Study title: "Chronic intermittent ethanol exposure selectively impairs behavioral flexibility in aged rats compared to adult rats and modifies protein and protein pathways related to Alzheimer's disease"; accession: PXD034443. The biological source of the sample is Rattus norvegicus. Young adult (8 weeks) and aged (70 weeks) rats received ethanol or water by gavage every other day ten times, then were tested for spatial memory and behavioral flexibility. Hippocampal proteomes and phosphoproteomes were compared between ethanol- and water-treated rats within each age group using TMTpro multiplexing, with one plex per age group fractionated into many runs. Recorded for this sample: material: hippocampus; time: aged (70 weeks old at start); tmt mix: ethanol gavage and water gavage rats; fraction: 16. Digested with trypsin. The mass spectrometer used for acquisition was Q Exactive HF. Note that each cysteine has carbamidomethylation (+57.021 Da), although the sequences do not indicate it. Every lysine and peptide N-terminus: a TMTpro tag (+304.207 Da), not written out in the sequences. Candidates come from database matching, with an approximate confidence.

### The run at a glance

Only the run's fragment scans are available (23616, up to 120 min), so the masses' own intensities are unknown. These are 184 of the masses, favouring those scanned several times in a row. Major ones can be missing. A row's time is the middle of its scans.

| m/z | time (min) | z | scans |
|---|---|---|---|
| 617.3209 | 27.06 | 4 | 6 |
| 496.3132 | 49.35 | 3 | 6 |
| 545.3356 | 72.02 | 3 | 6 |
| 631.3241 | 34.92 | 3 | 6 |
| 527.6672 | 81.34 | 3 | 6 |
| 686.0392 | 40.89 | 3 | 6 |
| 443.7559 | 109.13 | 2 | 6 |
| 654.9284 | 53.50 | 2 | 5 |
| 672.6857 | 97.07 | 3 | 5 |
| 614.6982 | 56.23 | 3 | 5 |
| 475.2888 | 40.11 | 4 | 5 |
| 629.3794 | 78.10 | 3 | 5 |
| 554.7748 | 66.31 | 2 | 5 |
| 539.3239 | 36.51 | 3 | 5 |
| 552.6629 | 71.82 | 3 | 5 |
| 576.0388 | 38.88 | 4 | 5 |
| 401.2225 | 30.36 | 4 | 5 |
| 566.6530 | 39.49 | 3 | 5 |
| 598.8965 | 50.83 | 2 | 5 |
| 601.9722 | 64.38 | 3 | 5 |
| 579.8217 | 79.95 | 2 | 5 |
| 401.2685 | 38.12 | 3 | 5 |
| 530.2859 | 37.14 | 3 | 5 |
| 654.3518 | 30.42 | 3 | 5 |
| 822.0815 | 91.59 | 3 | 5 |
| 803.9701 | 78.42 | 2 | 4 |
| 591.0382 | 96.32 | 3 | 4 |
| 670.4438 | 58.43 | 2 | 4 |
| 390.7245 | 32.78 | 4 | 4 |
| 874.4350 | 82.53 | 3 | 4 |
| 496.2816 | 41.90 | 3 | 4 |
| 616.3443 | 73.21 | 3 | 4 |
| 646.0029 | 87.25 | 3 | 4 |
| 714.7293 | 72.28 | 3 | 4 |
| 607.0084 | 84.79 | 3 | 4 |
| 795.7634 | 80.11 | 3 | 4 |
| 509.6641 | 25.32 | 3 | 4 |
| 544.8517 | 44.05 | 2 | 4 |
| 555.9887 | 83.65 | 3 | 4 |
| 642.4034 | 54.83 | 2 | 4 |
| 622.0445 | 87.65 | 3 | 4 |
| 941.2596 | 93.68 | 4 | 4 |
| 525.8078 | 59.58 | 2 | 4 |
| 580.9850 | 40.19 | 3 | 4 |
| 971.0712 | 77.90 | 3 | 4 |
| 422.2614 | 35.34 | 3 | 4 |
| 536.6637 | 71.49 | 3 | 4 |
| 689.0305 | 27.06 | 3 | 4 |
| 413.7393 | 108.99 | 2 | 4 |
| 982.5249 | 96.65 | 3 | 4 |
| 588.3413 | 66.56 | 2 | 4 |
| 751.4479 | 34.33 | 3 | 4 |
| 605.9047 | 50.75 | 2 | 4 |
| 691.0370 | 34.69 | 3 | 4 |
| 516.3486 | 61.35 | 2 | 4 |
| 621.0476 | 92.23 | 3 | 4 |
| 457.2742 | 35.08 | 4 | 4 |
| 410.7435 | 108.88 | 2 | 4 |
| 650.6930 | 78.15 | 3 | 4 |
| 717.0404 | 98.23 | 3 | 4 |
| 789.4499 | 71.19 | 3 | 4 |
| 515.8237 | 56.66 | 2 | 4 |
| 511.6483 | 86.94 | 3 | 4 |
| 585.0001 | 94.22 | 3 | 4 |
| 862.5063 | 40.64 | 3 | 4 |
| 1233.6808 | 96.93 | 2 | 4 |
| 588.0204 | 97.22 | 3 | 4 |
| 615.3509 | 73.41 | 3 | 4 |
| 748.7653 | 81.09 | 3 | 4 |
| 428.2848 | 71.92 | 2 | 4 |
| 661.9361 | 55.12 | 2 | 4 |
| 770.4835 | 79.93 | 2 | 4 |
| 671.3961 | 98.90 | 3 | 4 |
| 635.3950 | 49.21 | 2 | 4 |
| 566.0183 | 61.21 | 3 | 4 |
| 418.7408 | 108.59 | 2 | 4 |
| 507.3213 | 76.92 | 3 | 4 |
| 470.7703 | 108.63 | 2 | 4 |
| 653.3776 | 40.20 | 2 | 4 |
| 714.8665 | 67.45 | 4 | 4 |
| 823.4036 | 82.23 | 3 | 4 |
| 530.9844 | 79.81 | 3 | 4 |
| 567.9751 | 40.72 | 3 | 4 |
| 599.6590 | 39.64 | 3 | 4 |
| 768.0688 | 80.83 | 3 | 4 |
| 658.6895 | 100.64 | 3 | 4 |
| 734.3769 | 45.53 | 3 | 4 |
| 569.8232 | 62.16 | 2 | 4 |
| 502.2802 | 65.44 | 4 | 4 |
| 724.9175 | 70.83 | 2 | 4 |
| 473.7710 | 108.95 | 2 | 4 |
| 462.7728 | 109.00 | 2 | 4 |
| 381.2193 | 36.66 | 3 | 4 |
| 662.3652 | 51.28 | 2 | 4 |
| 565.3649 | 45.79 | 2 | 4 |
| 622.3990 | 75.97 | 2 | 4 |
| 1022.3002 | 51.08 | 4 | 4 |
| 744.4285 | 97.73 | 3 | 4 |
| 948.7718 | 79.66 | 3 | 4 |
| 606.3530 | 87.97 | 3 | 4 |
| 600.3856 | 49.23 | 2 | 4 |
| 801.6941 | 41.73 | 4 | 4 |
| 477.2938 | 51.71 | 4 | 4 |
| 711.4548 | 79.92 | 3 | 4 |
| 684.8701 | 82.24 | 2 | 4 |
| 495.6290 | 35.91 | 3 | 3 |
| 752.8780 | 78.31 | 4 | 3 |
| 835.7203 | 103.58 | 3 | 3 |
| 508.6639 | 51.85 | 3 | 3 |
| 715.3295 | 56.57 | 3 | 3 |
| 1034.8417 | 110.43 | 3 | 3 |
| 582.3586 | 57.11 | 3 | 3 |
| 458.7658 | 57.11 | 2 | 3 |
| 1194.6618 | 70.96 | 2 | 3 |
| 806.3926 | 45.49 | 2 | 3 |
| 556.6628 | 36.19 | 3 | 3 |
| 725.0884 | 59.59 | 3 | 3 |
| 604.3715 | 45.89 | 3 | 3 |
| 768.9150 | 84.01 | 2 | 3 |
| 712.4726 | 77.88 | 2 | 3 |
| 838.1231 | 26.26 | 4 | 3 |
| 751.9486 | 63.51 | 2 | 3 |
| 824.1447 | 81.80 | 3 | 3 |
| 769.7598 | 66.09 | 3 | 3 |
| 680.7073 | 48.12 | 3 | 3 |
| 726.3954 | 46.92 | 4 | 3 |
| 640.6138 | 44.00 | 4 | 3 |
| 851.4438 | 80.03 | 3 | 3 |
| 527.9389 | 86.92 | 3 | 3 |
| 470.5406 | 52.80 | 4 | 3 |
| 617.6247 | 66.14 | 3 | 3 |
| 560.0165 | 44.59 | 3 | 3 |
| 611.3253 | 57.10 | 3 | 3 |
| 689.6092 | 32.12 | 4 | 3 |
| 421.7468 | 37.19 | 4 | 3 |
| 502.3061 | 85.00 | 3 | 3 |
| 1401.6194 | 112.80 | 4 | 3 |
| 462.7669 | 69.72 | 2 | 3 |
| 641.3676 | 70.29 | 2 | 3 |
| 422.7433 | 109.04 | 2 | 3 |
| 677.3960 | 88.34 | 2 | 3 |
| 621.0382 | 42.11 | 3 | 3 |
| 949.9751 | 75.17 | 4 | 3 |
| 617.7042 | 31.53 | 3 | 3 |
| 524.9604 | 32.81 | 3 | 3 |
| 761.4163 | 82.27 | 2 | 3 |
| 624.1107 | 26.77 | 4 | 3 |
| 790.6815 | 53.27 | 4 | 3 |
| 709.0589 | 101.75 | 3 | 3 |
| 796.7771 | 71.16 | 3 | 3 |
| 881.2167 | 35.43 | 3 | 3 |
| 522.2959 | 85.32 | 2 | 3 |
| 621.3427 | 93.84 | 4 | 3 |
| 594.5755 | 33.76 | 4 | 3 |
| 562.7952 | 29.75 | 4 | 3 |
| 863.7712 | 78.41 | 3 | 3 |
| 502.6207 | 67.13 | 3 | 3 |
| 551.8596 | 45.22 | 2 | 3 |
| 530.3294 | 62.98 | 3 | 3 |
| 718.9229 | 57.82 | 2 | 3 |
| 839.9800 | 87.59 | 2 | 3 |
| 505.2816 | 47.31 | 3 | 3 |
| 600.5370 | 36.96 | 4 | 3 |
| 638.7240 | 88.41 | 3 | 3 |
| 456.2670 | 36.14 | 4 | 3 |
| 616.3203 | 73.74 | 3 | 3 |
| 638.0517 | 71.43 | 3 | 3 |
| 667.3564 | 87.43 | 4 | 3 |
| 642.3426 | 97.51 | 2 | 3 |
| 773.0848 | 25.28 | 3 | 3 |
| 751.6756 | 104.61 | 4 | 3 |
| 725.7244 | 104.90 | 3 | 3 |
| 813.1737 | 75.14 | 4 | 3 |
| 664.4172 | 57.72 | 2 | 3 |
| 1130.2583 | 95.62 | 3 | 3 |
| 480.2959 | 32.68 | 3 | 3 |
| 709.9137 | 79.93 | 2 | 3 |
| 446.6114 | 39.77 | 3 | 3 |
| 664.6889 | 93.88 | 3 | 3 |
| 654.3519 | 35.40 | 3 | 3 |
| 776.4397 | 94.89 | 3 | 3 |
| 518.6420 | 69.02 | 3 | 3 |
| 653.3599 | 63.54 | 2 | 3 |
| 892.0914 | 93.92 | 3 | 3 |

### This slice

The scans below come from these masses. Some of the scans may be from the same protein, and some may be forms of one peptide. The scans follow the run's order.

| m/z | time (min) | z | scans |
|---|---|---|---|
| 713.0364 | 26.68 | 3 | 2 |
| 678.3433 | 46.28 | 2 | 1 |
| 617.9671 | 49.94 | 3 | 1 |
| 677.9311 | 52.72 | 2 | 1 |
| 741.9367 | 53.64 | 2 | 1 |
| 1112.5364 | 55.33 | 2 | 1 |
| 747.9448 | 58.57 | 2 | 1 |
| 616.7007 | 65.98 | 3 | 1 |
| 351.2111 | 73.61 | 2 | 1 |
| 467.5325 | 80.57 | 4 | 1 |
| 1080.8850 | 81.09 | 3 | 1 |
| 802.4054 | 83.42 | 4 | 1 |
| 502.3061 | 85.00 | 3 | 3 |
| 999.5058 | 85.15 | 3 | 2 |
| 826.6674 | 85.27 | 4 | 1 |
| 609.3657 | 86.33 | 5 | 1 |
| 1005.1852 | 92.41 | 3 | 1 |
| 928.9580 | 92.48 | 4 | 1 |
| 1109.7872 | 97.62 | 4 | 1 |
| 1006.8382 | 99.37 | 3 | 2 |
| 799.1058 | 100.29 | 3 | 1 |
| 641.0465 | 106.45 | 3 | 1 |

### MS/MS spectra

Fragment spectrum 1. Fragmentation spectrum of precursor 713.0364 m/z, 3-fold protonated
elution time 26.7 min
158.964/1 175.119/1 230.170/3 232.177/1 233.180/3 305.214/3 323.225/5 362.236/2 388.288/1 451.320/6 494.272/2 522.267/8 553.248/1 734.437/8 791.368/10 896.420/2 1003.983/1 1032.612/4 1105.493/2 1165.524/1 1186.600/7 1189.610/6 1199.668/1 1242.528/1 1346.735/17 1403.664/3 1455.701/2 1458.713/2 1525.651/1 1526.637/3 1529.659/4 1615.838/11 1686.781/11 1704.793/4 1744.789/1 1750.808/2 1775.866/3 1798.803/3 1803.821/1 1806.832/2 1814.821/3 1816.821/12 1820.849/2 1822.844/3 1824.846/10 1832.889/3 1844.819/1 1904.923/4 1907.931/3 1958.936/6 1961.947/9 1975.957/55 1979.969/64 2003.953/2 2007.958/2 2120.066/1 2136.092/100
Peptide candidates:
  GCPGDGQEAARPADK [90%]
Protein: Activated CDC42 kinase 1 (Tnk2, Q5U2X5)
Peak annotations:
- 451.320: y1
- 734.437: y4
- 1032.612: y7
- 1346.735: y10
- 1615.838: y13
- 1775.866: y14
- 362.236: b1
- 522.267: b2
- 791.368: b5
- 1105.493: b8
- 1403.664: b11
- 1686.781: b14
- 494.272: a2
- 305.214: whole tag

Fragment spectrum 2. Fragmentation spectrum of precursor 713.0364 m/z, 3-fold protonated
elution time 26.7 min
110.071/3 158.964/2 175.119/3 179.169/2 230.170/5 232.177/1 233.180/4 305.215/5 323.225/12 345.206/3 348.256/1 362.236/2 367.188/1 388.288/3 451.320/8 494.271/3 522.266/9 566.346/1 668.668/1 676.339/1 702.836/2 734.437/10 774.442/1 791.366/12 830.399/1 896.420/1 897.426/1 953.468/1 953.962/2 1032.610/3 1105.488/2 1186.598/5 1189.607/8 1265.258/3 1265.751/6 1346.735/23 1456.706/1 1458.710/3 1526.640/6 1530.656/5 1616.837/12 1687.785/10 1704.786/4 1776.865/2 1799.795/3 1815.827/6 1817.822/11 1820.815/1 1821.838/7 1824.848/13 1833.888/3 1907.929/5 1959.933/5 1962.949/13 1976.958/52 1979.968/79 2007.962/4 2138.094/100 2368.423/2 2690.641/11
Same precursor as scan 1 and at about the same time. The peaks in common include that scan's b1, b2, b5, b8, y1, y4, y7 and y10.
Peptide candidates:
  GCPGDGQEAARPADK [90%]
Protein: Activated CDC42 kinase 1 (Tnk2, Q5U2X5)
Peak annotations:
- 451.320: y1
- 566.346: y2
- 734.437: y4
- 1032.610: y7
- 1346.735: y10
- 362.236: b1
- 522.266: b2
- 676.339: b4
- 791.366: b5
- 1105.488: b8
- 494.271: a2
- 305.215: whole tag

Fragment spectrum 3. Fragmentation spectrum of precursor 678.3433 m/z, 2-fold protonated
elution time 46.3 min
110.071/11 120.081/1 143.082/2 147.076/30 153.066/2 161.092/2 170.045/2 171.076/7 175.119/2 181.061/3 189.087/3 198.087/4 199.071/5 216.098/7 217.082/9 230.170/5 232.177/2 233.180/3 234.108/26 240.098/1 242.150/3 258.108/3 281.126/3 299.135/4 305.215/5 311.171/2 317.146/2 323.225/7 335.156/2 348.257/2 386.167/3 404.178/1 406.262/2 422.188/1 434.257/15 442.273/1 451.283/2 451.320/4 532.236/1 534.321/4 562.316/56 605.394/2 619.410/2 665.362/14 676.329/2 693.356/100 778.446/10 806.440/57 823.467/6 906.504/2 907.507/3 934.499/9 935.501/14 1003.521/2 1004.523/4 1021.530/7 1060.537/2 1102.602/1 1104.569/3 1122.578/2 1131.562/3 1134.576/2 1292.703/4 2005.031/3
Peptide candidates:
  EQMLQSTSQ [99%]
Protein: Acylglycerol kinase, mitochondrial (Agk, D3Z9L0)
Peak annotations:
- 147.076: y1
- 234.108: y2
- 335.156: y3
- 422.188: y4
- 434.257: b1
- 562.316: b2
- 693.356: b3
- 806.440: b4
- 934.499: b5
- 1021.530: b6
- 1122.578: b7
- 216.098: y2-H2O
- 217.082: y2-NH3
- 317.146: y3-H2O
- 404.178: y4-H2O
- 532.236: y5-H2O
- 676.329: b3-NH3
- 1003.521: b6-H2O
- 1104.569: b7-H2O
- 406.262: a1
- 534.321: a2
- 665.362: a3
- 778.446: a4
- 906.504: a5
- 161.092: int. ST-CO
- 171.076: int. ST-H2O
- 189.087: int. ST
- 242.150: int. LQ
- 305.215: whole tag

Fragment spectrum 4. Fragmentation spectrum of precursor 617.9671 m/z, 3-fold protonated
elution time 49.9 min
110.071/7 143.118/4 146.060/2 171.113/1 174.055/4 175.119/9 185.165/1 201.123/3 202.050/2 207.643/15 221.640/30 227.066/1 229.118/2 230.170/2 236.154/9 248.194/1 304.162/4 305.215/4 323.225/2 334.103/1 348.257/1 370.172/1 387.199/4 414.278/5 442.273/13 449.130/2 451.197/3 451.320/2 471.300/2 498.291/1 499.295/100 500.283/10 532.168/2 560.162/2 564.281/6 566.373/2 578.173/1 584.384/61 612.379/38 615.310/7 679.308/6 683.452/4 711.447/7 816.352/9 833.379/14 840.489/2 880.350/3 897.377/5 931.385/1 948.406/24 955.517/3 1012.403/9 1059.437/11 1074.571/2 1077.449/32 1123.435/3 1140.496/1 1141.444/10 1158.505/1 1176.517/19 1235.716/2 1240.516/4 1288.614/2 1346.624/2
Peptide candidates:
  HGIVEDW[Dioxidation]DLM[Oxidation]ER [90%]
Protein: Actin-related protein 3 (Actr3, Q4V7C7)
Peak annotations:
- 175.119: y1
- 304.162: y2
- 451.197: y3
- 564.281: y4
- 679.308: y5
- 897.377: y6
- 1012.403: y7
- 1141.444: y8
- 1240.516: y9
- 442.273: b1
- 221.640: b1++
- 499.295: b2
- 612.379: b3
- 711.447: b4
- 840.489: b5
- 955.517: b6
- 1288.614: b8
- 387.199: y3-CH4SO
- 500.283: y4-CH4SO
- 615.310: y5-CH4SO
- 833.379: y6-CH4SO
- 880.350: y6-NH3
- 948.406: y7-CH4SO
- 1077.449: y8-CH4SO
- 1123.435: y8-H2O
- 1176.517: y9-CH4SO
- 1346.624: y11-CH4SO
- 414.278: a1
- 471.300: a2
- 584.384: a3
- 683.452: a4
- 143.118: int. GI-CO
- 171.113: int. GI
- 201.123: int. VE-CO
- 229.118: int. VE
- 334.103: int. DW[Dioxidation]
- 449.130: int. DW[Dioxidation]D
- 578.173: int. EDW[Dioxidation]D
- 110.071: imm H
- 305.215: whole tag

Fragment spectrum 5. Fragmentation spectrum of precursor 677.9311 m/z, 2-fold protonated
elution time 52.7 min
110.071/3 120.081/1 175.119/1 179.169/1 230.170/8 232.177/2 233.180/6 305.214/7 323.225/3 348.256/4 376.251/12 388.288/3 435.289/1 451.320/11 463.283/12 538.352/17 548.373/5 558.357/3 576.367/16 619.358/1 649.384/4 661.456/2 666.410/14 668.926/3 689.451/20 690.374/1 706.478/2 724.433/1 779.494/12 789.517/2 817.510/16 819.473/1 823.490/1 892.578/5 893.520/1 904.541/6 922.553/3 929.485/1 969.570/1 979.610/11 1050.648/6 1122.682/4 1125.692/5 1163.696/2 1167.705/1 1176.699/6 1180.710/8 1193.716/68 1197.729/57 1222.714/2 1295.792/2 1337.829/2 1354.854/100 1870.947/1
Peptide candidates:
  ASLLQSK [99%]
Protein: EFR3 homolog B (Efr3b, A0A8I5ZM57)
Peak annotations:
- 451.320: y1
- 538.352: y2
- 666.410: y3
- 779.494: y4
- 892.578: y5
- 979.610: y6
- 376.251: b1
- 463.283: b2
- 576.367: b3
- 689.451: b4
- 817.510: b5
- 904.541: b6
- 649.384: y3-NH3
- 558.357: b3-H2O
- 348.256: a1
- 435.289: a2
- 548.373: a3
- 661.456: a4
- 789.517: a5
- 668.926: precursor-H2O++
- 1354.854: precursor
- 305.214: whole tag

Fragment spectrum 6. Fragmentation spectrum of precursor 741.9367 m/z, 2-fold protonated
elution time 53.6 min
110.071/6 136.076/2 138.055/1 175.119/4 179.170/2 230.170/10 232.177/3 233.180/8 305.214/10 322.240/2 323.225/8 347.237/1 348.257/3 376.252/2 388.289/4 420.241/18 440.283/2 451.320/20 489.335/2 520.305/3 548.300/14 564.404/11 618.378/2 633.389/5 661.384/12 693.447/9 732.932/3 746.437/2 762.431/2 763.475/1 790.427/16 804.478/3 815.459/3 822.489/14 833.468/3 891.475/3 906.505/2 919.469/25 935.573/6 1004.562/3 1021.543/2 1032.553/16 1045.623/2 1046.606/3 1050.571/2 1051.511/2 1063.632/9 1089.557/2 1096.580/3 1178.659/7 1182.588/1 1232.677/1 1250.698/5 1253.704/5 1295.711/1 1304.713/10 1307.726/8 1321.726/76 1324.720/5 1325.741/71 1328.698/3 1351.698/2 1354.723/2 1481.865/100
Peptide candidates:
  DQIEELK [99%]
Protein: Ecotropic viral integration site 5-like (Evi5l, A0A0G2K1A4)
Peak annotations:
- 451.320: y1
- 564.404: y2
- 693.447: y3
- 822.489: y4
- 935.573: y5
- 1063.632: y6
- 420.241: b1
- 548.300: b2
- 661.384: b3
- 790.427: b4
- 919.469: b5
- 1032.553: b6
- 804.478: y4-H2O
- 1045.623: y6-H2O
- 1046.606: y6-NH3
- 520.305: a2
- 633.389: a3
- 762.431: a4
- 891.475: a5
- 1004.562: a6
- 732.932: precursor-H2O++
- 305.214: whole tag

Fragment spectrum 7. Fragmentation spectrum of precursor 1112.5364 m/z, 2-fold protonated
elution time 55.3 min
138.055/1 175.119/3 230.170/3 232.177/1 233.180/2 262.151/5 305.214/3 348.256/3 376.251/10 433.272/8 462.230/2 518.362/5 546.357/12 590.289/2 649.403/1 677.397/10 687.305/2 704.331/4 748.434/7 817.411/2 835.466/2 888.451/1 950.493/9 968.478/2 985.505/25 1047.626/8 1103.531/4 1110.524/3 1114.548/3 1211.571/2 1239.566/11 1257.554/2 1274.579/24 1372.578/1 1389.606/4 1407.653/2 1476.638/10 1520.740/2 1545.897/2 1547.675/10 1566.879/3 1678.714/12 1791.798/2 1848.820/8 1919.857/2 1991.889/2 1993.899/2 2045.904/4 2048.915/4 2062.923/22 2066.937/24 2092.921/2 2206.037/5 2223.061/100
Peptide candidates:
  AGIMASDCEPALNQAESR [99%]
Protein: Neurochondrin (Ncdn, O35095)
Peak annotations:
- 175.119: y1
- 262.151: y2
- 462.230: y4
- 590.289: y5
- 704.331: y6
- 817.411: y7
- 888.451: y8
- 985.505: y9
- 1114.548: y10
- 1274.579: y11
- 1389.606: y12
- 1476.638: y13
- 1547.675: y14
- 1678.714: y15
- 1791.798: y16
- 1848.820: y17
- 376.251: b1
- 433.272: b2
- 546.357: b3
- 677.397: b4
- 748.434: b5
- 835.466: b6
- 950.493: b7
- 1110.524: b8
- 1239.566: b9
- 1407.653: b11
- 1520.740: b12
- 687.305: y6-NH3
- 968.478: y9-NH3
- 1257.554: y11-NH3
- 1372.578: y12-NH3
- 348.256: a1
- 518.362: a3
- 649.403: a4
- 1211.571: a9
- 1103.531: precursor-H2O++
- 305.214: whole tag

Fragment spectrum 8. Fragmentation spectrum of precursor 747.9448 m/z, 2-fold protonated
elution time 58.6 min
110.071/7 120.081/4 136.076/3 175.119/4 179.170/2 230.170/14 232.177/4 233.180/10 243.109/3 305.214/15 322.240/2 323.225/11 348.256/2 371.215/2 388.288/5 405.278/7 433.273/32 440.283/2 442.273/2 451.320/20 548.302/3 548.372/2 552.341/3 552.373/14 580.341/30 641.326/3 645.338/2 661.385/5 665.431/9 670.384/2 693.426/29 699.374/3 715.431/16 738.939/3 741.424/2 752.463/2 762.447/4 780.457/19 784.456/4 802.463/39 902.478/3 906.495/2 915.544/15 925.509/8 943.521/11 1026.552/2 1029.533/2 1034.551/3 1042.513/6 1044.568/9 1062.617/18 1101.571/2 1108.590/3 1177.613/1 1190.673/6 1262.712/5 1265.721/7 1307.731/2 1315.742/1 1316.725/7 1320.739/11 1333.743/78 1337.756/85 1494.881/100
Peptide candidates:
  QFISYTK [99%]
Protein: Protein KTI12 homolog (Kti12, Q5I0L7)
Peak annotations:
- 451.320: y1
- 552.373: y2
- 715.431: y3
- 802.463: y4
- 915.544: y5
- 1062.617: y6
- 433.273: b1
- 580.341: b2
- 693.426: b3
- 780.457: b4
- 943.521: b5
- 1044.568: b6
- 784.456: y4-H2O
- 762.447: b4-H2O
- 925.509: b5-H2O
- 1026.552: b6-H2O
- 405.278: a1
- 665.431: a3
- 752.463: a4
- 738.939: precursor-H2O++
- 1494.881: precursor
- 120.081: imm F
- 136.076: imm Y
- 305.214: whole tag

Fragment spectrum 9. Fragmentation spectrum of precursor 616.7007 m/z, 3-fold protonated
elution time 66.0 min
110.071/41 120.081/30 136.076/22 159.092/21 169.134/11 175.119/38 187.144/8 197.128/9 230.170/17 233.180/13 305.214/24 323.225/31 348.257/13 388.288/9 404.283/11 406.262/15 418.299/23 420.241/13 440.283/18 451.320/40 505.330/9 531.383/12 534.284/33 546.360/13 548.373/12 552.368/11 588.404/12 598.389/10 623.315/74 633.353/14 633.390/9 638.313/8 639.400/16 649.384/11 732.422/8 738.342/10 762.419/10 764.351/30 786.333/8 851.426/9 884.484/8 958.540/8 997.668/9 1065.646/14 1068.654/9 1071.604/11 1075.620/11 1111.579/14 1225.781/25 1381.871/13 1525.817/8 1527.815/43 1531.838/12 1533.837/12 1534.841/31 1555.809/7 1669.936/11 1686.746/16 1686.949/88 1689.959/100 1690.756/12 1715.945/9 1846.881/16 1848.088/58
Peptide candidates:
  KFIIDVGYER [99%]
Protein: a variant or close relative of Actin-related protein 3 (Actr3, Q4V7C7)
Peak annotations:
- 175.119: y1
- 623.315: y5
- 738.342: y6
- 851.426: y7
- 1111.579: y9
- 997.668: b3
- 1225.781: b5
- 1381.871: b7
- 1848.088: precursor
- 120.081: imm F
- 136.076: imm Y
- 305.214: whole tag

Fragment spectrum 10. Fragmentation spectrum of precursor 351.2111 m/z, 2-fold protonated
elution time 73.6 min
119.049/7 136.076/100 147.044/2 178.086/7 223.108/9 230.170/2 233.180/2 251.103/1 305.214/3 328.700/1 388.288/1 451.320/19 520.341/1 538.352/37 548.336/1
Peptide candidates: unidentified

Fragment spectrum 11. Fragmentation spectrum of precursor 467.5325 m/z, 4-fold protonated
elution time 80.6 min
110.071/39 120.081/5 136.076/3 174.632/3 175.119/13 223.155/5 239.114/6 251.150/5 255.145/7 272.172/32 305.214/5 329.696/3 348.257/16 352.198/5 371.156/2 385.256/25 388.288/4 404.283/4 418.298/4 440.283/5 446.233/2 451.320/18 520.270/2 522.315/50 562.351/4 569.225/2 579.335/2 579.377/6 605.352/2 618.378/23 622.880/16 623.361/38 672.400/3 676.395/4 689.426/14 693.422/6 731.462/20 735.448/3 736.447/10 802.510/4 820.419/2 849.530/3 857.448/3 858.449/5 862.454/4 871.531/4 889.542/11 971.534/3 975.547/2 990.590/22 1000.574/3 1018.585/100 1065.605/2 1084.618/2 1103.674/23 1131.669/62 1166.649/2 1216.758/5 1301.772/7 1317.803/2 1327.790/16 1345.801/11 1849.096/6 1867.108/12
Peptide candidates:
  RLDLSELLTHIPR [99%]
Protein: Hdc homolog, cell cycle regulator (Heca, F1M590)
Peak annotations:
- 175.119: y1
- 272.172: y2
- 385.256: y3
- 522.315: y4
- 623.361: y5
- 736.447: y6
- 849.530: y7
- 1065.605: y9
- 689.426: b3
- 802.510: b4
- 889.542: b5
- 1018.585: b6
- 1131.669: b7
- 622.880: b8++
- 1345.801: b9
- 255.145: y2-NH3
- 605.352: y5-H2O
- 672.400: b3-NH3
- 871.531: b5-H2O
- 1000.574: b6-H2O
- 1327.790: b9-H2O
- 990.590: a6
- 1103.674: a7
- 1317.803: a9
- 1867.108: precursor
- 223.155: int. HI-CO
- 239.114: int. TH
- 251.150: int. HI
- 352.198: int. LTH
- 110.071: imm H
- 305.214: whole tag

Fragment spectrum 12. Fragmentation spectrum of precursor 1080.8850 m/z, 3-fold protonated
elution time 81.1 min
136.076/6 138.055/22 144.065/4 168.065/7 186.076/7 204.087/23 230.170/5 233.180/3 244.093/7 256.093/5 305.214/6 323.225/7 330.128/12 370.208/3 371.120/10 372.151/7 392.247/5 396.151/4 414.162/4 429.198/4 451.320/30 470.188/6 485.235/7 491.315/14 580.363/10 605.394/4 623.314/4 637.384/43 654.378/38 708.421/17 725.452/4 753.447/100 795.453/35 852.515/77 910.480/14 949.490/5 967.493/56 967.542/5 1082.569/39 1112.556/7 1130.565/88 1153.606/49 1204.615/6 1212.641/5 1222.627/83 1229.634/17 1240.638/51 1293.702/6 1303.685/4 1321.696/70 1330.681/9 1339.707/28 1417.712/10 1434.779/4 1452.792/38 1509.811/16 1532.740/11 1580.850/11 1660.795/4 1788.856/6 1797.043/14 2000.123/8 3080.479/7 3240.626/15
Peptide candidates:
  SVYVVDDASVLGAQDSTVYGDSAGEK [99%]
Protein: Protein KTI12 homolog (Kti12, Q5I0L7)
Peak annotations:
- 451.320: y1
- 580.363: y2
- 637.384: y3
- 708.421: y4
- 795.453: y5
- 910.480: y6
- 967.493: y7
- 1130.565: y8
- 1229.634: y9
- 1330.681: y10
- 1417.712: y11
- 1532.740: y12
- 1660.795: y13
- 1788.856: y15
- 392.247: b1
- 491.315: b2
- 654.378: b3
- 753.447: b4
- 852.515: b5
- 967.542: b6
- 1082.569: b7
- 1153.606: b8
- 1240.638: b9
- 1339.707: b10
- 1452.792: b11
- 1509.811: b12
- 1580.850: b13
- 949.490: y7-H2O
- 1112.556: y8-H2O
- 1222.627: b9-H2O
- 1321.696: b10-H2O
- 1434.779: b11-H2O
- 725.452: a4
- 1212.641: a9
- 3240.626: precursor
- 244.093: int. QD
- 330.128: int. VDD
- 370.208: int. LGAQ
- 372.151: int. GAQD
- 429.198: int. VVDD
- 136.076: imm Y
- 305.214: whole tag

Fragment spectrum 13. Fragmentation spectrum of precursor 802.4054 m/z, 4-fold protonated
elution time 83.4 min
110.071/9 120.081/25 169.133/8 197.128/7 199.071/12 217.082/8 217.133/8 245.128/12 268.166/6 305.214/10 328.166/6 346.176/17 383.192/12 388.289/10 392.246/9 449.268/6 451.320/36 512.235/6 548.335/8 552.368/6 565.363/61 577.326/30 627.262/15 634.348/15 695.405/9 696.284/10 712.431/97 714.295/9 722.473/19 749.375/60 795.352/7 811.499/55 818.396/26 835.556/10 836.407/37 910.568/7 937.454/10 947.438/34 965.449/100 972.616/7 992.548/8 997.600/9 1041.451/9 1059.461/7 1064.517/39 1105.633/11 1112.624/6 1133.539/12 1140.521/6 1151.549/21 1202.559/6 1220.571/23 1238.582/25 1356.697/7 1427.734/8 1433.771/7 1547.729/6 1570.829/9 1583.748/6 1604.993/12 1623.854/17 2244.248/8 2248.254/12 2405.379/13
Peptide candidates:
  SGQGDSEVSSPFTPVADEDSVVFNK [99%]
Protein: RAB GTPase activating protein 1 (Rabgap1, D3ZX42)
Peak annotations:
- 451.320: y1
- 565.363: y2
- 712.431: y3
- 811.499: y4
- 910.568: y5
- 997.600: y6
- 1112.624: y7
- 1356.697: y9
- 1427.734: y10
- 1623.854: y12
- 392.246: b1
- 449.268: b2
- 577.326: b3
- 634.348: b4
- 749.375: b5
- 836.407: b6
- 965.449: b7
- 1064.517: b8
- 1151.549: b9
- 1238.582: b10
- 1583.748: b13
- 548.335: y2-NH3
- 695.405: y3-NH3
- 818.396: b6-H2O
- 947.438: b7-H2O
- 1133.539: b9-H2O
- 1220.571: b10-H2O
- 937.454: a7
- 169.133: int. PV-CO
- 197.128: int. PV
- 199.071: int. SE-H2O
- 217.082: int. SE
- 217.133: int. PF-CO
- 245.128: int. PF
- 268.166: int. PVA
- 328.166: int. PFT-H2O
- 346.176: int. PFT
- 383.192: int. PVAD
- 512.235: int. PVADE
- 627.262: int. PVADED
- 120.081: imm F
- 305.214: whole tag

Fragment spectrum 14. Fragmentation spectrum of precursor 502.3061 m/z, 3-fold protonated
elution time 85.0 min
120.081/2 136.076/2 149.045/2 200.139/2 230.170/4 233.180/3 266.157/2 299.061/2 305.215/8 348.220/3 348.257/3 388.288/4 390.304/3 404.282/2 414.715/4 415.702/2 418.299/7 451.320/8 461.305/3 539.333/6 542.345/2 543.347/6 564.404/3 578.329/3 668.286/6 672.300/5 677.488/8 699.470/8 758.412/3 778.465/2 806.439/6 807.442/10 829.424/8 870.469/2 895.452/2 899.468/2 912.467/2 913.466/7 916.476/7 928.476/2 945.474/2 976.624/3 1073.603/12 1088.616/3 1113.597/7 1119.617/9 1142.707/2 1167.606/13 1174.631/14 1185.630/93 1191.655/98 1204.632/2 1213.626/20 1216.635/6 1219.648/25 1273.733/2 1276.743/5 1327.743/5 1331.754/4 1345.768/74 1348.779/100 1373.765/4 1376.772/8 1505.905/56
Peptide candidates: not identified

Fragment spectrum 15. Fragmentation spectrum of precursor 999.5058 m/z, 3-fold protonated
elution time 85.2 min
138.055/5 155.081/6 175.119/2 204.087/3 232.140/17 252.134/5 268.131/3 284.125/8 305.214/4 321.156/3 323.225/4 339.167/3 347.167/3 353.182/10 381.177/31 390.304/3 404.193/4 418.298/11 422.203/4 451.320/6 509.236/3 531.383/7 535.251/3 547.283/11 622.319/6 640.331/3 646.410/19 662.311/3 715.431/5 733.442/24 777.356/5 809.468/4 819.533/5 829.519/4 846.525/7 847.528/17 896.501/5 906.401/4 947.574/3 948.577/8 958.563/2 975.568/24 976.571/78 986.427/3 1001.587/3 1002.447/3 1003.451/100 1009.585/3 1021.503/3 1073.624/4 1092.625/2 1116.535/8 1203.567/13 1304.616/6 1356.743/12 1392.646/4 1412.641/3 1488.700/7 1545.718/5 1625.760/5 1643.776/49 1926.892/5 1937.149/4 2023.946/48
Peptide candidates:
  LLDSLEPPGEPGPSTSIPENDTVDGR [90%]
Protein: RCG52996, isoform CRA_a (Tfg, Q6AYR1)
Peak annotations:
- 175.119: y1
- 232.140: y2
- 347.167: y3
- 547.283: y5
- 662.311: y6
- 1002.447: y9
- 418.298: b1
- 531.383: b2
- 646.410: b3
- 733.442: b4
- 846.525: b5
- 975.568: b6
- 715.431: b4-H2O
- 390.304: a1
- 947.574: a6
- 252.134: int. PPG
- 284.125: int. PGE
- 339.167: int. PGPS
- 381.177: int. EPPG
- 535.251: int. PPGEPG
- 305.214: whole tag

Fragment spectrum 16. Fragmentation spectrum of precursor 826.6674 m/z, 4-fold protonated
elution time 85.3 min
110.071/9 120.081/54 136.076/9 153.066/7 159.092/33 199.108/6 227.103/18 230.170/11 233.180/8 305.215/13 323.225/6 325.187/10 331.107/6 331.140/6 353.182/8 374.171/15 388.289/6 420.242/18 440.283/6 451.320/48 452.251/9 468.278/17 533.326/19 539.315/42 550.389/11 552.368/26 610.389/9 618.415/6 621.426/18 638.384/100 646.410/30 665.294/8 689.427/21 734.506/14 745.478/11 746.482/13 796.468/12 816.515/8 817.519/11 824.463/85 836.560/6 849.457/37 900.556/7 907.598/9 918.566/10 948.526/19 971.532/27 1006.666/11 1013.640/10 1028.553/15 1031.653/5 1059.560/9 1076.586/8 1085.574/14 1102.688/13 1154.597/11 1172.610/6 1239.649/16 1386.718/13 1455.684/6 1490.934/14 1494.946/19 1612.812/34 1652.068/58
Peptide candidates:
  YAVWFGGSM[Oxidation]LASTPEFYQVCHTK [99%]
Protein: Actin-related protein 3 (Actr3, Q4V7C7)
Peak annotations:
- 451.320: y1
- 552.368: y2
- 689.427: y3
- 849.457: y4
- 948.526: y5
- 1076.586: y6
- 1239.649: y7
- 1386.718: y8
- 1612.812: y10
- 468.278: b1
- 539.315: b2
- 638.384: b3
- 824.463: b4
- 971.532: b5
- 1028.553: b6
- 1085.574: b7
- 1172.610: b8
- 1059.560: y6-NH3
- 1154.597: b8-H2O
- 440.283: a1
- 610.389: a3
- 796.468: a4
- 199.108: int. TP
- 227.103: int. PE
- 374.171: int. PEF
- 665.294: int. PEFYQ
- 110.071: imm H
- 120.081: imm F
- 136.076: imm Y
- 159.092: imm W
- 305.215: whole tag

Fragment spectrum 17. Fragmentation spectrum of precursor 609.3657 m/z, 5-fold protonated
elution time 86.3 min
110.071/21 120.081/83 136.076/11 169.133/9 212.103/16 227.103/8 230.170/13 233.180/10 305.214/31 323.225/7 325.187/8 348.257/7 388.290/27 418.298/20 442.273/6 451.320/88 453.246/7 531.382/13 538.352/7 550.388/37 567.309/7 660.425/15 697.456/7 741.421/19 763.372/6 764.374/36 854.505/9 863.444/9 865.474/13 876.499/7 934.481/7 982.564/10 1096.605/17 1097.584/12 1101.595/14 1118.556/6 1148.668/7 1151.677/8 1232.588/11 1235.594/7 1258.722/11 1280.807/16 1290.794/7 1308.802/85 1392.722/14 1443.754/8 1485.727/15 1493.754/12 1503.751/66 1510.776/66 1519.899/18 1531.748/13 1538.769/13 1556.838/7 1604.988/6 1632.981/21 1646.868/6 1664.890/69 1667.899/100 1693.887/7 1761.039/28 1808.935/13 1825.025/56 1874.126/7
Peptide candidates:
  LLESEKPNLQILGTNSFVK [99%]
Protein: EFR3 homolog B (Efr3b, A0A8I5ZM57)
Peak annotations:
- 451.320: y1
- 550.388: y2
- 697.456: y3
- 418.298: b1
- 531.382: b2
- 660.425: b3
- 876.499: b5
- 1308.802: b6
- 1519.899: b8
- 1632.981: b9
- 1761.039: b10
- 1874.126: b11
- 1151.677: y8-H2O
- 1290.794: b6-H2O
- 1280.807: a6
- 1604.988: a9
- 325.187: int. PNL
- 453.246: int. PNLQ
- 120.081: imm F
- 305.214: whole tag

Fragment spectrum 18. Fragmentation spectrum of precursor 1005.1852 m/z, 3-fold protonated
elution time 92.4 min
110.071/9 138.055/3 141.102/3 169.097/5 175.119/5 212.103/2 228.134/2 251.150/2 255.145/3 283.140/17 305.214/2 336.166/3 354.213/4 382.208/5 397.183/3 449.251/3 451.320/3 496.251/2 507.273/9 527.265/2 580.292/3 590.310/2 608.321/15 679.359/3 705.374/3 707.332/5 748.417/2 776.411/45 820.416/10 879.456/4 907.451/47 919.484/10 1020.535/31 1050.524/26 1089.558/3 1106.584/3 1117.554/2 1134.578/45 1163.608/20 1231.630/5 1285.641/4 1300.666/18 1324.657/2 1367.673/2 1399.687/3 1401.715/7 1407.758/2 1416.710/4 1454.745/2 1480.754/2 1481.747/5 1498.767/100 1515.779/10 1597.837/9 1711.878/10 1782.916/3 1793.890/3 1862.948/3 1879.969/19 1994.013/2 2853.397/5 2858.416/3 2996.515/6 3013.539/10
Peptide candidates:
  SDTPAMLNPANVPTHLMVLCCVLR [99%]
Protein: Family with sequence similarity 120 member A (Fam120a, D4AB03)
Peak annotations:
- 175.119: y1
- 707.332: y5
- 820.416: y6
- 919.484: y7
- 1050.524: y8
- 1163.608: y9
- 1300.666: y10
- 1401.715: y11
- 1498.767: y12
- 1597.837: y13
- 1711.878: y14
- 1782.916: y15
- 1879.969: y16
- 1994.013: y17
- 507.273: b2
- 608.321: b3
- 705.374: b4
- 776.411: b5
- 907.451: b6
- 1020.535: b7
- 1134.578: b8
- 1231.630: b9
- 1416.710: b11
- 1515.779: b12
- 1480.754: y12-H2O
- 1481.747: y12-NH3
- 1862.948: y16-NH3
- 590.310: b3-H2O
- 1117.554: b8-NH3
- 1285.641: b10-NH3
- 1399.687: b11-NH3
- 748.417: a5
- 879.456: a6
- 1106.584: a8
- 3013.539: precursor
- 141.102: int. PA-CO
- 169.097: int. PA
- 212.103: int. NP
- 228.134: int. LN
- 251.150: int. HL
- 283.140: int. NPA
- 336.166: int. PTH
- 382.208: int. PANV
- 397.183: int. NPAN
- 449.251: int. PTHL
- 527.265: int. PAMLN
- 580.292: int. PTHLM
- 679.359: int. PTHLMV
- 110.071: imm H
- 305.214: whole tag

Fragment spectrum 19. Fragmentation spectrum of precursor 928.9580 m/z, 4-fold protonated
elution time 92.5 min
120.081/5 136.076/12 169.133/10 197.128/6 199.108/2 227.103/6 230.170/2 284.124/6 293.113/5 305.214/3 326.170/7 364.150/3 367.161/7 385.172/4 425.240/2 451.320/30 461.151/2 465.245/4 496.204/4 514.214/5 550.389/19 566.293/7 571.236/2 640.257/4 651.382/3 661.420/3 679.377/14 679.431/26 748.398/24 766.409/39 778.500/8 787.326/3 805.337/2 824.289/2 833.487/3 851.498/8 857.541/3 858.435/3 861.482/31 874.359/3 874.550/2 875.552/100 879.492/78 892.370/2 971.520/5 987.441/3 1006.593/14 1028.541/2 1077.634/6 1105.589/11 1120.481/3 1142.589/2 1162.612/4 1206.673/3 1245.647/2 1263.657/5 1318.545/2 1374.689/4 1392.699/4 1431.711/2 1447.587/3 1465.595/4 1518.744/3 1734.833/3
Peptide candidates:
  CTLSLPEGTEGSFSIDSEEYEAMPVEVK [99%]
Protein: Acylglycerol kinase, mitochondrial (Agk, D3Z9L0)
Peak annotations:
- 451.320: y1
- 550.389: y2
- 679.431: y3
- 778.500: y4
- 875.552: y5
- 1006.593: y6
- 1077.634: y7
- 1206.673: y8
- 465.245: b1
- 566.293: b2
- 679.377: b3
- 766.409: b4
- 879.492: b5
- 1105.589: b7
- 1162.612: b8
- 1263.657: b9
- 1392.699: b10
- 661.420: y3-H2O
- 857.541: y5-H2O
- 748.398: b4-H2O
- 861.482: b5-H2O
- 1245.647: b9-H2O
- 1374.689: b10-H2O
- 1431.711: b11-H2O
- 1518.744: b12-H2O
- 651.382: a3
- 851.498: a5
- 169.133: int. PV-CO
- 197.128: int. PV
- 199.108: int. PE-CO
- 227.103: int. PE
- 284.124: int. PEG
- 293.113: int. EY
- 326.170: int. PVE
- 364.150: int. YEA
- 385.172: int. PEGT
- 425.240: int. PVEV
- 461.151: int. DSEE
- 514.214: int. PEGTE
- 571.236: int. PEGTEG
- 120.081: imm F
- 136.076: imm Y
- 305.214: whole tag

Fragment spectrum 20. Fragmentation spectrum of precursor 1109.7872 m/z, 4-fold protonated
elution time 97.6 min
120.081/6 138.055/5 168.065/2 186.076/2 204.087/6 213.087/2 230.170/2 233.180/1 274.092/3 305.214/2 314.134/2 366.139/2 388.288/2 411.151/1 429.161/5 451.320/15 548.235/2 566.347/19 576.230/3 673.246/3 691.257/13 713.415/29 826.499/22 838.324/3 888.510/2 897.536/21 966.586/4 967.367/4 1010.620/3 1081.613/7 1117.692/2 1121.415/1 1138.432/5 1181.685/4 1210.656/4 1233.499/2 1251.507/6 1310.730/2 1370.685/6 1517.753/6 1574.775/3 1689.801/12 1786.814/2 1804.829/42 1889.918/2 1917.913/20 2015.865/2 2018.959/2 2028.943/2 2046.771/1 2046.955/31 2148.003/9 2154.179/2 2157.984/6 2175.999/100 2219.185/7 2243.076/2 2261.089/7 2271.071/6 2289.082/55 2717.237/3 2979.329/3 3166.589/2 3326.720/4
Peptide candidates:
  NKDDECFGDDIEEIPDTDFDFEGNLALFDK [99%]
Protein: Enhancer of mRNA-decapping protein 3 (Edc3, F1M7Z1)
Peak annotations:
- 451.320: y1
- 566.347: y2
- 713.415: y3
- 826.499: y4
- 897.536: y5
- 1010.620: y6
- 1181.685: y8
- 1310.730: y9
- 966.586: b3
- 1081.613: b4
- 1210.656: b5
- 1370.685: b6
- 1517.753: b7
- 1574.775: b8
- 1689.801: b9
- 1804.829: b10
- 1917.913: b11
- 2046.955: b12
- 2175.999: b13
- 2289.082: b14
- 2717.237: b18
- 2979.329: b20
- 1786.814: b10-H2O
- 2028.943: b12-H2O
- 2157.984: b13-H2O
- 2271.071: b14-H2O
- 1889.918: a11
- 2018.959: a12
- 2148.003: a13
- 2261.089: a14
- 213.087: int. PD
- 314.134: int. PDT
- 429.161: int. PDTD
- 576.230: int. PDTDF
- 691.257: int. PDTDFD
- 120.081: imm F
- 305.214: whole tag

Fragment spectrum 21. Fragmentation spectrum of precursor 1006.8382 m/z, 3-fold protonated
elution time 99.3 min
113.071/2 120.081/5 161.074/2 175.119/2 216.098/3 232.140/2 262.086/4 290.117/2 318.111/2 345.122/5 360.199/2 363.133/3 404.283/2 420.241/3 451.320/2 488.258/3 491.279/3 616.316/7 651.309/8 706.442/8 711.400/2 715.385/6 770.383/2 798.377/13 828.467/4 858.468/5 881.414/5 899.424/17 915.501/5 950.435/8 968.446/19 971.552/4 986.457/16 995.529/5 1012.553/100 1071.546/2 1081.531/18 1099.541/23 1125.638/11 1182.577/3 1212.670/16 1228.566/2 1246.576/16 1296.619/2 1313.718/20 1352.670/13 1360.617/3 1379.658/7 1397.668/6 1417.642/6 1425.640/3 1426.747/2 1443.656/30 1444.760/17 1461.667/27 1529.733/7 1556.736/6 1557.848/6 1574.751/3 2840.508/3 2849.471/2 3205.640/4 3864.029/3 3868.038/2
Peptide candidates:
  DACFTSLM[Oxidation]NTLMTSLPSLVQQQGR [99%]
Protein: Neurochondrin (Ncdn, O35095)
Peak annotations:
- 175.119: y1
- 232.140: y2
- 360.199: y3
- 488.258: y4
- 616.316: y5
- 715.385: y6
- 828.467: y7
- 915.501: y8
- 1012.553: y9
- 1125.638: y10
- 1212.670: y11
- 1313.718: y12
- 1444.760: y13
- 1557.848: y14
- 420.241: b1
- 491.279: b2
- 651.309: b3
- 798.377: b4
- 899.424: b5
- 986.457: b6
- 1099.541: b7
- 1246.576: b8
- 1360.617: b9
- 1461.667: b10
- 1574.751: b11
- 995.529: y9-NH3
- 1426.747: y13-H2O
- 881.414: b5-H2O
- 968.446: b6-H2O
- 1081.531: b7-H2O
- 1182.577: b8-CH4SO
- 1228.566: b8-H2O
- 1296.619: b9-CH4SO
- 1397.668: b10-CH4SO
- 1443.656: b10-H2O
- 1556.736: b11-H2O
- 770.383: a4
- 1071.546: a7
- 216.098: int. NT
- 262.086: int. M[Oxidation]N
- 345.122: int. M[Oxidation]NT-H2O
- 363.133: int. M[Oxidation]NT
- 120.081: imm F

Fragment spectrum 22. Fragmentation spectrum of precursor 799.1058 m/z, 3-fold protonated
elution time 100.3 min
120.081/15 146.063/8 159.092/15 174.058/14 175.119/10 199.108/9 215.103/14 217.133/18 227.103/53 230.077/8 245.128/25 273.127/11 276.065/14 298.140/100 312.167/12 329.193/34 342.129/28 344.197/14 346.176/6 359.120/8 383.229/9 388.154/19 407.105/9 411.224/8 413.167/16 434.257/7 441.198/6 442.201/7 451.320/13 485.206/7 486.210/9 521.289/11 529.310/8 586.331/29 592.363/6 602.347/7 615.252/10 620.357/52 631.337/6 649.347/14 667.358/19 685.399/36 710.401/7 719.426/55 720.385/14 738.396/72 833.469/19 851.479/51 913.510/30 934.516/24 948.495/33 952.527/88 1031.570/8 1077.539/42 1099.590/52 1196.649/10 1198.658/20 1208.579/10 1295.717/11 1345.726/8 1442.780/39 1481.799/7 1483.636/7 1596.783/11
Peptide candidates:
  SSTSAITPFVWLDVGSIPGR as its M+1 isotope [99%]
Protein: Beta-mannosidase (Manba, Q4FZV0)
Peak annotations:
- 175.119: y1
- 329.193: y3
- 529.310: y5
- 586.331: y6
- 685.399: y7
- 913.510: y9
- 1099.590: y10
- 1198.658: y11
- 1345.726: y12
- 1442.780: y13
- 667.358: b4
- 738.396: b5
- 851.479: b6
- 952.527: b7
- 1196.649: b9
- 1295.717: b10
- 1481.799: b11
- 312.167: y3-NH3
- 649.347: b4-H2O
- 720.385: b5-H2O
- 833.469: b6-H2O
- 934.516: b7-H2O
- 1031.570: b8-H2O
- 710.401: a5
- 199.108: int. TP
- 215.103: int. DV
- 217.133: int. PF-CO
- 245.128: int. PF
- 344.197: int. PFV
- 346.176: int. TPF
- 383.229: int. AITP
- 120.081: imm F
- 159.092: imm W

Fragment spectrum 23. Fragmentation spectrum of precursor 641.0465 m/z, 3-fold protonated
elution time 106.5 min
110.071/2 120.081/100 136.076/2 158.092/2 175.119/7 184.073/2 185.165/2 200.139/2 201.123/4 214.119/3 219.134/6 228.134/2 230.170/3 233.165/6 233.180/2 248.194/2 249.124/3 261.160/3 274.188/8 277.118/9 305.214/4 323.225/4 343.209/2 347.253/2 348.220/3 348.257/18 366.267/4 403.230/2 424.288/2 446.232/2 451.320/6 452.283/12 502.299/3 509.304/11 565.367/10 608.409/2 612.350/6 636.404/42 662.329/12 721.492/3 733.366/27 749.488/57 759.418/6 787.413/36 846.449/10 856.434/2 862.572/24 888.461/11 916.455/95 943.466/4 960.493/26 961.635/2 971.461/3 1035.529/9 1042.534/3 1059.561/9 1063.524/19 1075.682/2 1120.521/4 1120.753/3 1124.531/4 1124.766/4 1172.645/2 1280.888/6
Peptide candidates:
  FLALLVNLACVEVR [99%]
Protein: Neurochondrin (Ncdn, O35095)
Peak annotations:
- 175.119: y1
- 274.188: y2
- 403.230: y3
- 502.299: y4
- 662.329: y5
- 733.366: y6
- 846.449: y7
- 960.493: y8
- 1059.561: y9
- 1172.645: y10
- 452.283: b1
- 565.367: b2
- 636.404: b3
- 749.488: b4
- 862.572: b5
- 961.635: b6
- 1075.682: b7
- 158.092: y1-NH3
- 943.466: y8-NH3
- 1042.534: y9-NH3
- 424.288: a1
- 608.409: a3
- 721.492: a4
- 200.139: int. NL-CO
- 214.119: int. VN
- 228.134: int. NL
- 120.081: imm F
- 305.214: whole tag

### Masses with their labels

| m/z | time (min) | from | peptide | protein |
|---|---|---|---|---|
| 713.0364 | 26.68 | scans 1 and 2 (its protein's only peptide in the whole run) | GCPGDGQEAARPADK | Tnk2 (rests on one peptide) |
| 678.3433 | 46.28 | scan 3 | EQMLQSTSQ | Agk |
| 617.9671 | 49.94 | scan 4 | HGIVEDW[Dioxidation]DLM[Oxidation]ER | Actr3 |
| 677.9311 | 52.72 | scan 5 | ASLLQSK | Efr3b |
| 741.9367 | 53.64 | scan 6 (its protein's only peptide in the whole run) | DQIEELK | Evi5l (rests on one peptide) |
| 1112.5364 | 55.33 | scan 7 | AGIMASDCEPALNQAESR | Ncdn |
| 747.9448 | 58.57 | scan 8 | QFISYTK | Kti12 |
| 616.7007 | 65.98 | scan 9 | KFIIDVGYER | a variant or close relative of Actr3 |
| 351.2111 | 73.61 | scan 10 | unassigned | - |
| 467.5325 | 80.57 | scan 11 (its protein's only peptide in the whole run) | RLDLSELLTHIPR | Heca (rests on one peptide) |
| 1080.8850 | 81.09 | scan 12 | SVYVVDDASVLGAQDSTVYGDSAGEK | Kti12 |
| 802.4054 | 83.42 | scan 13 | SGQGDSEVSSPFTPVADEDSVVFNK | Rabgap1 |
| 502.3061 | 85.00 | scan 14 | unassigned | - |
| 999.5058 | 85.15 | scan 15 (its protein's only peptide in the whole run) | LLDSLEPPGEPGPSTSIPENDTVDGR | Tfg (rests on one peptide) |
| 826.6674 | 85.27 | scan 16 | YAVWFGGSM[Oxidation]LASTPEFYQVCHTK | Actr3 |
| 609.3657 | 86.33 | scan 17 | LLESEKPNLQILGTNSFVK | Efr3b |
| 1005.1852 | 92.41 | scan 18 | SDTPAMLNPANVPTHLMVLCCVLR | Fam120a |
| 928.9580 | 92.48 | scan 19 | CTLSLPEGTEGSFSIDSEEYEAMPVEVK | Agk |
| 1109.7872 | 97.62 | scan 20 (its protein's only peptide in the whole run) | NKDDECFGDDIEEIPDTDFDFEGNLALFDK | Edc3 (rests on one peptide) |
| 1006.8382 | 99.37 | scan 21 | DACFTSLM[Oxidation]NTLMTSLPSLVQQQGR | Ncdn |
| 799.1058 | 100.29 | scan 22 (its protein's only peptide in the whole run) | SSTSAITPFVWLDVGSIPGR as its M+1 isotope | Manba (rests on one peptide) |
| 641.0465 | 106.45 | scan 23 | FLALLVNLACVEVR | Ncdn |

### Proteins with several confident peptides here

- Scans 3 and 19: 2 peptides of Acylglycerol kinase, mitochondrial (Agk, D3Z9L0). These scans cover residues 439-466 and 482-490 of its 490 residues.
- Scans 4, 9 and 16: 3 peptides of Actin-related protein 3 (Actr3, Q4V7C7) or of its close relatives.
- Scans 5 and 17: 2 peptides of EFR3 homolog B (Efr3b, A0A8I5ZM57). These scans cover residues 106-124 and 767-773 of its 817 residues.
- Scans 7, 21 and 23: 3 peptides of Neurochondrin (Ncdn, O35095). These scans cover residues 15-32, 306-319 and 539-562 of its 729 residues.
- Scans 8 and 12: 2 peptides of Protein KTI12 homolog (Kti12, Q5I0L7). These scans cover residues 31-56 and 320-326 of its 350 residues.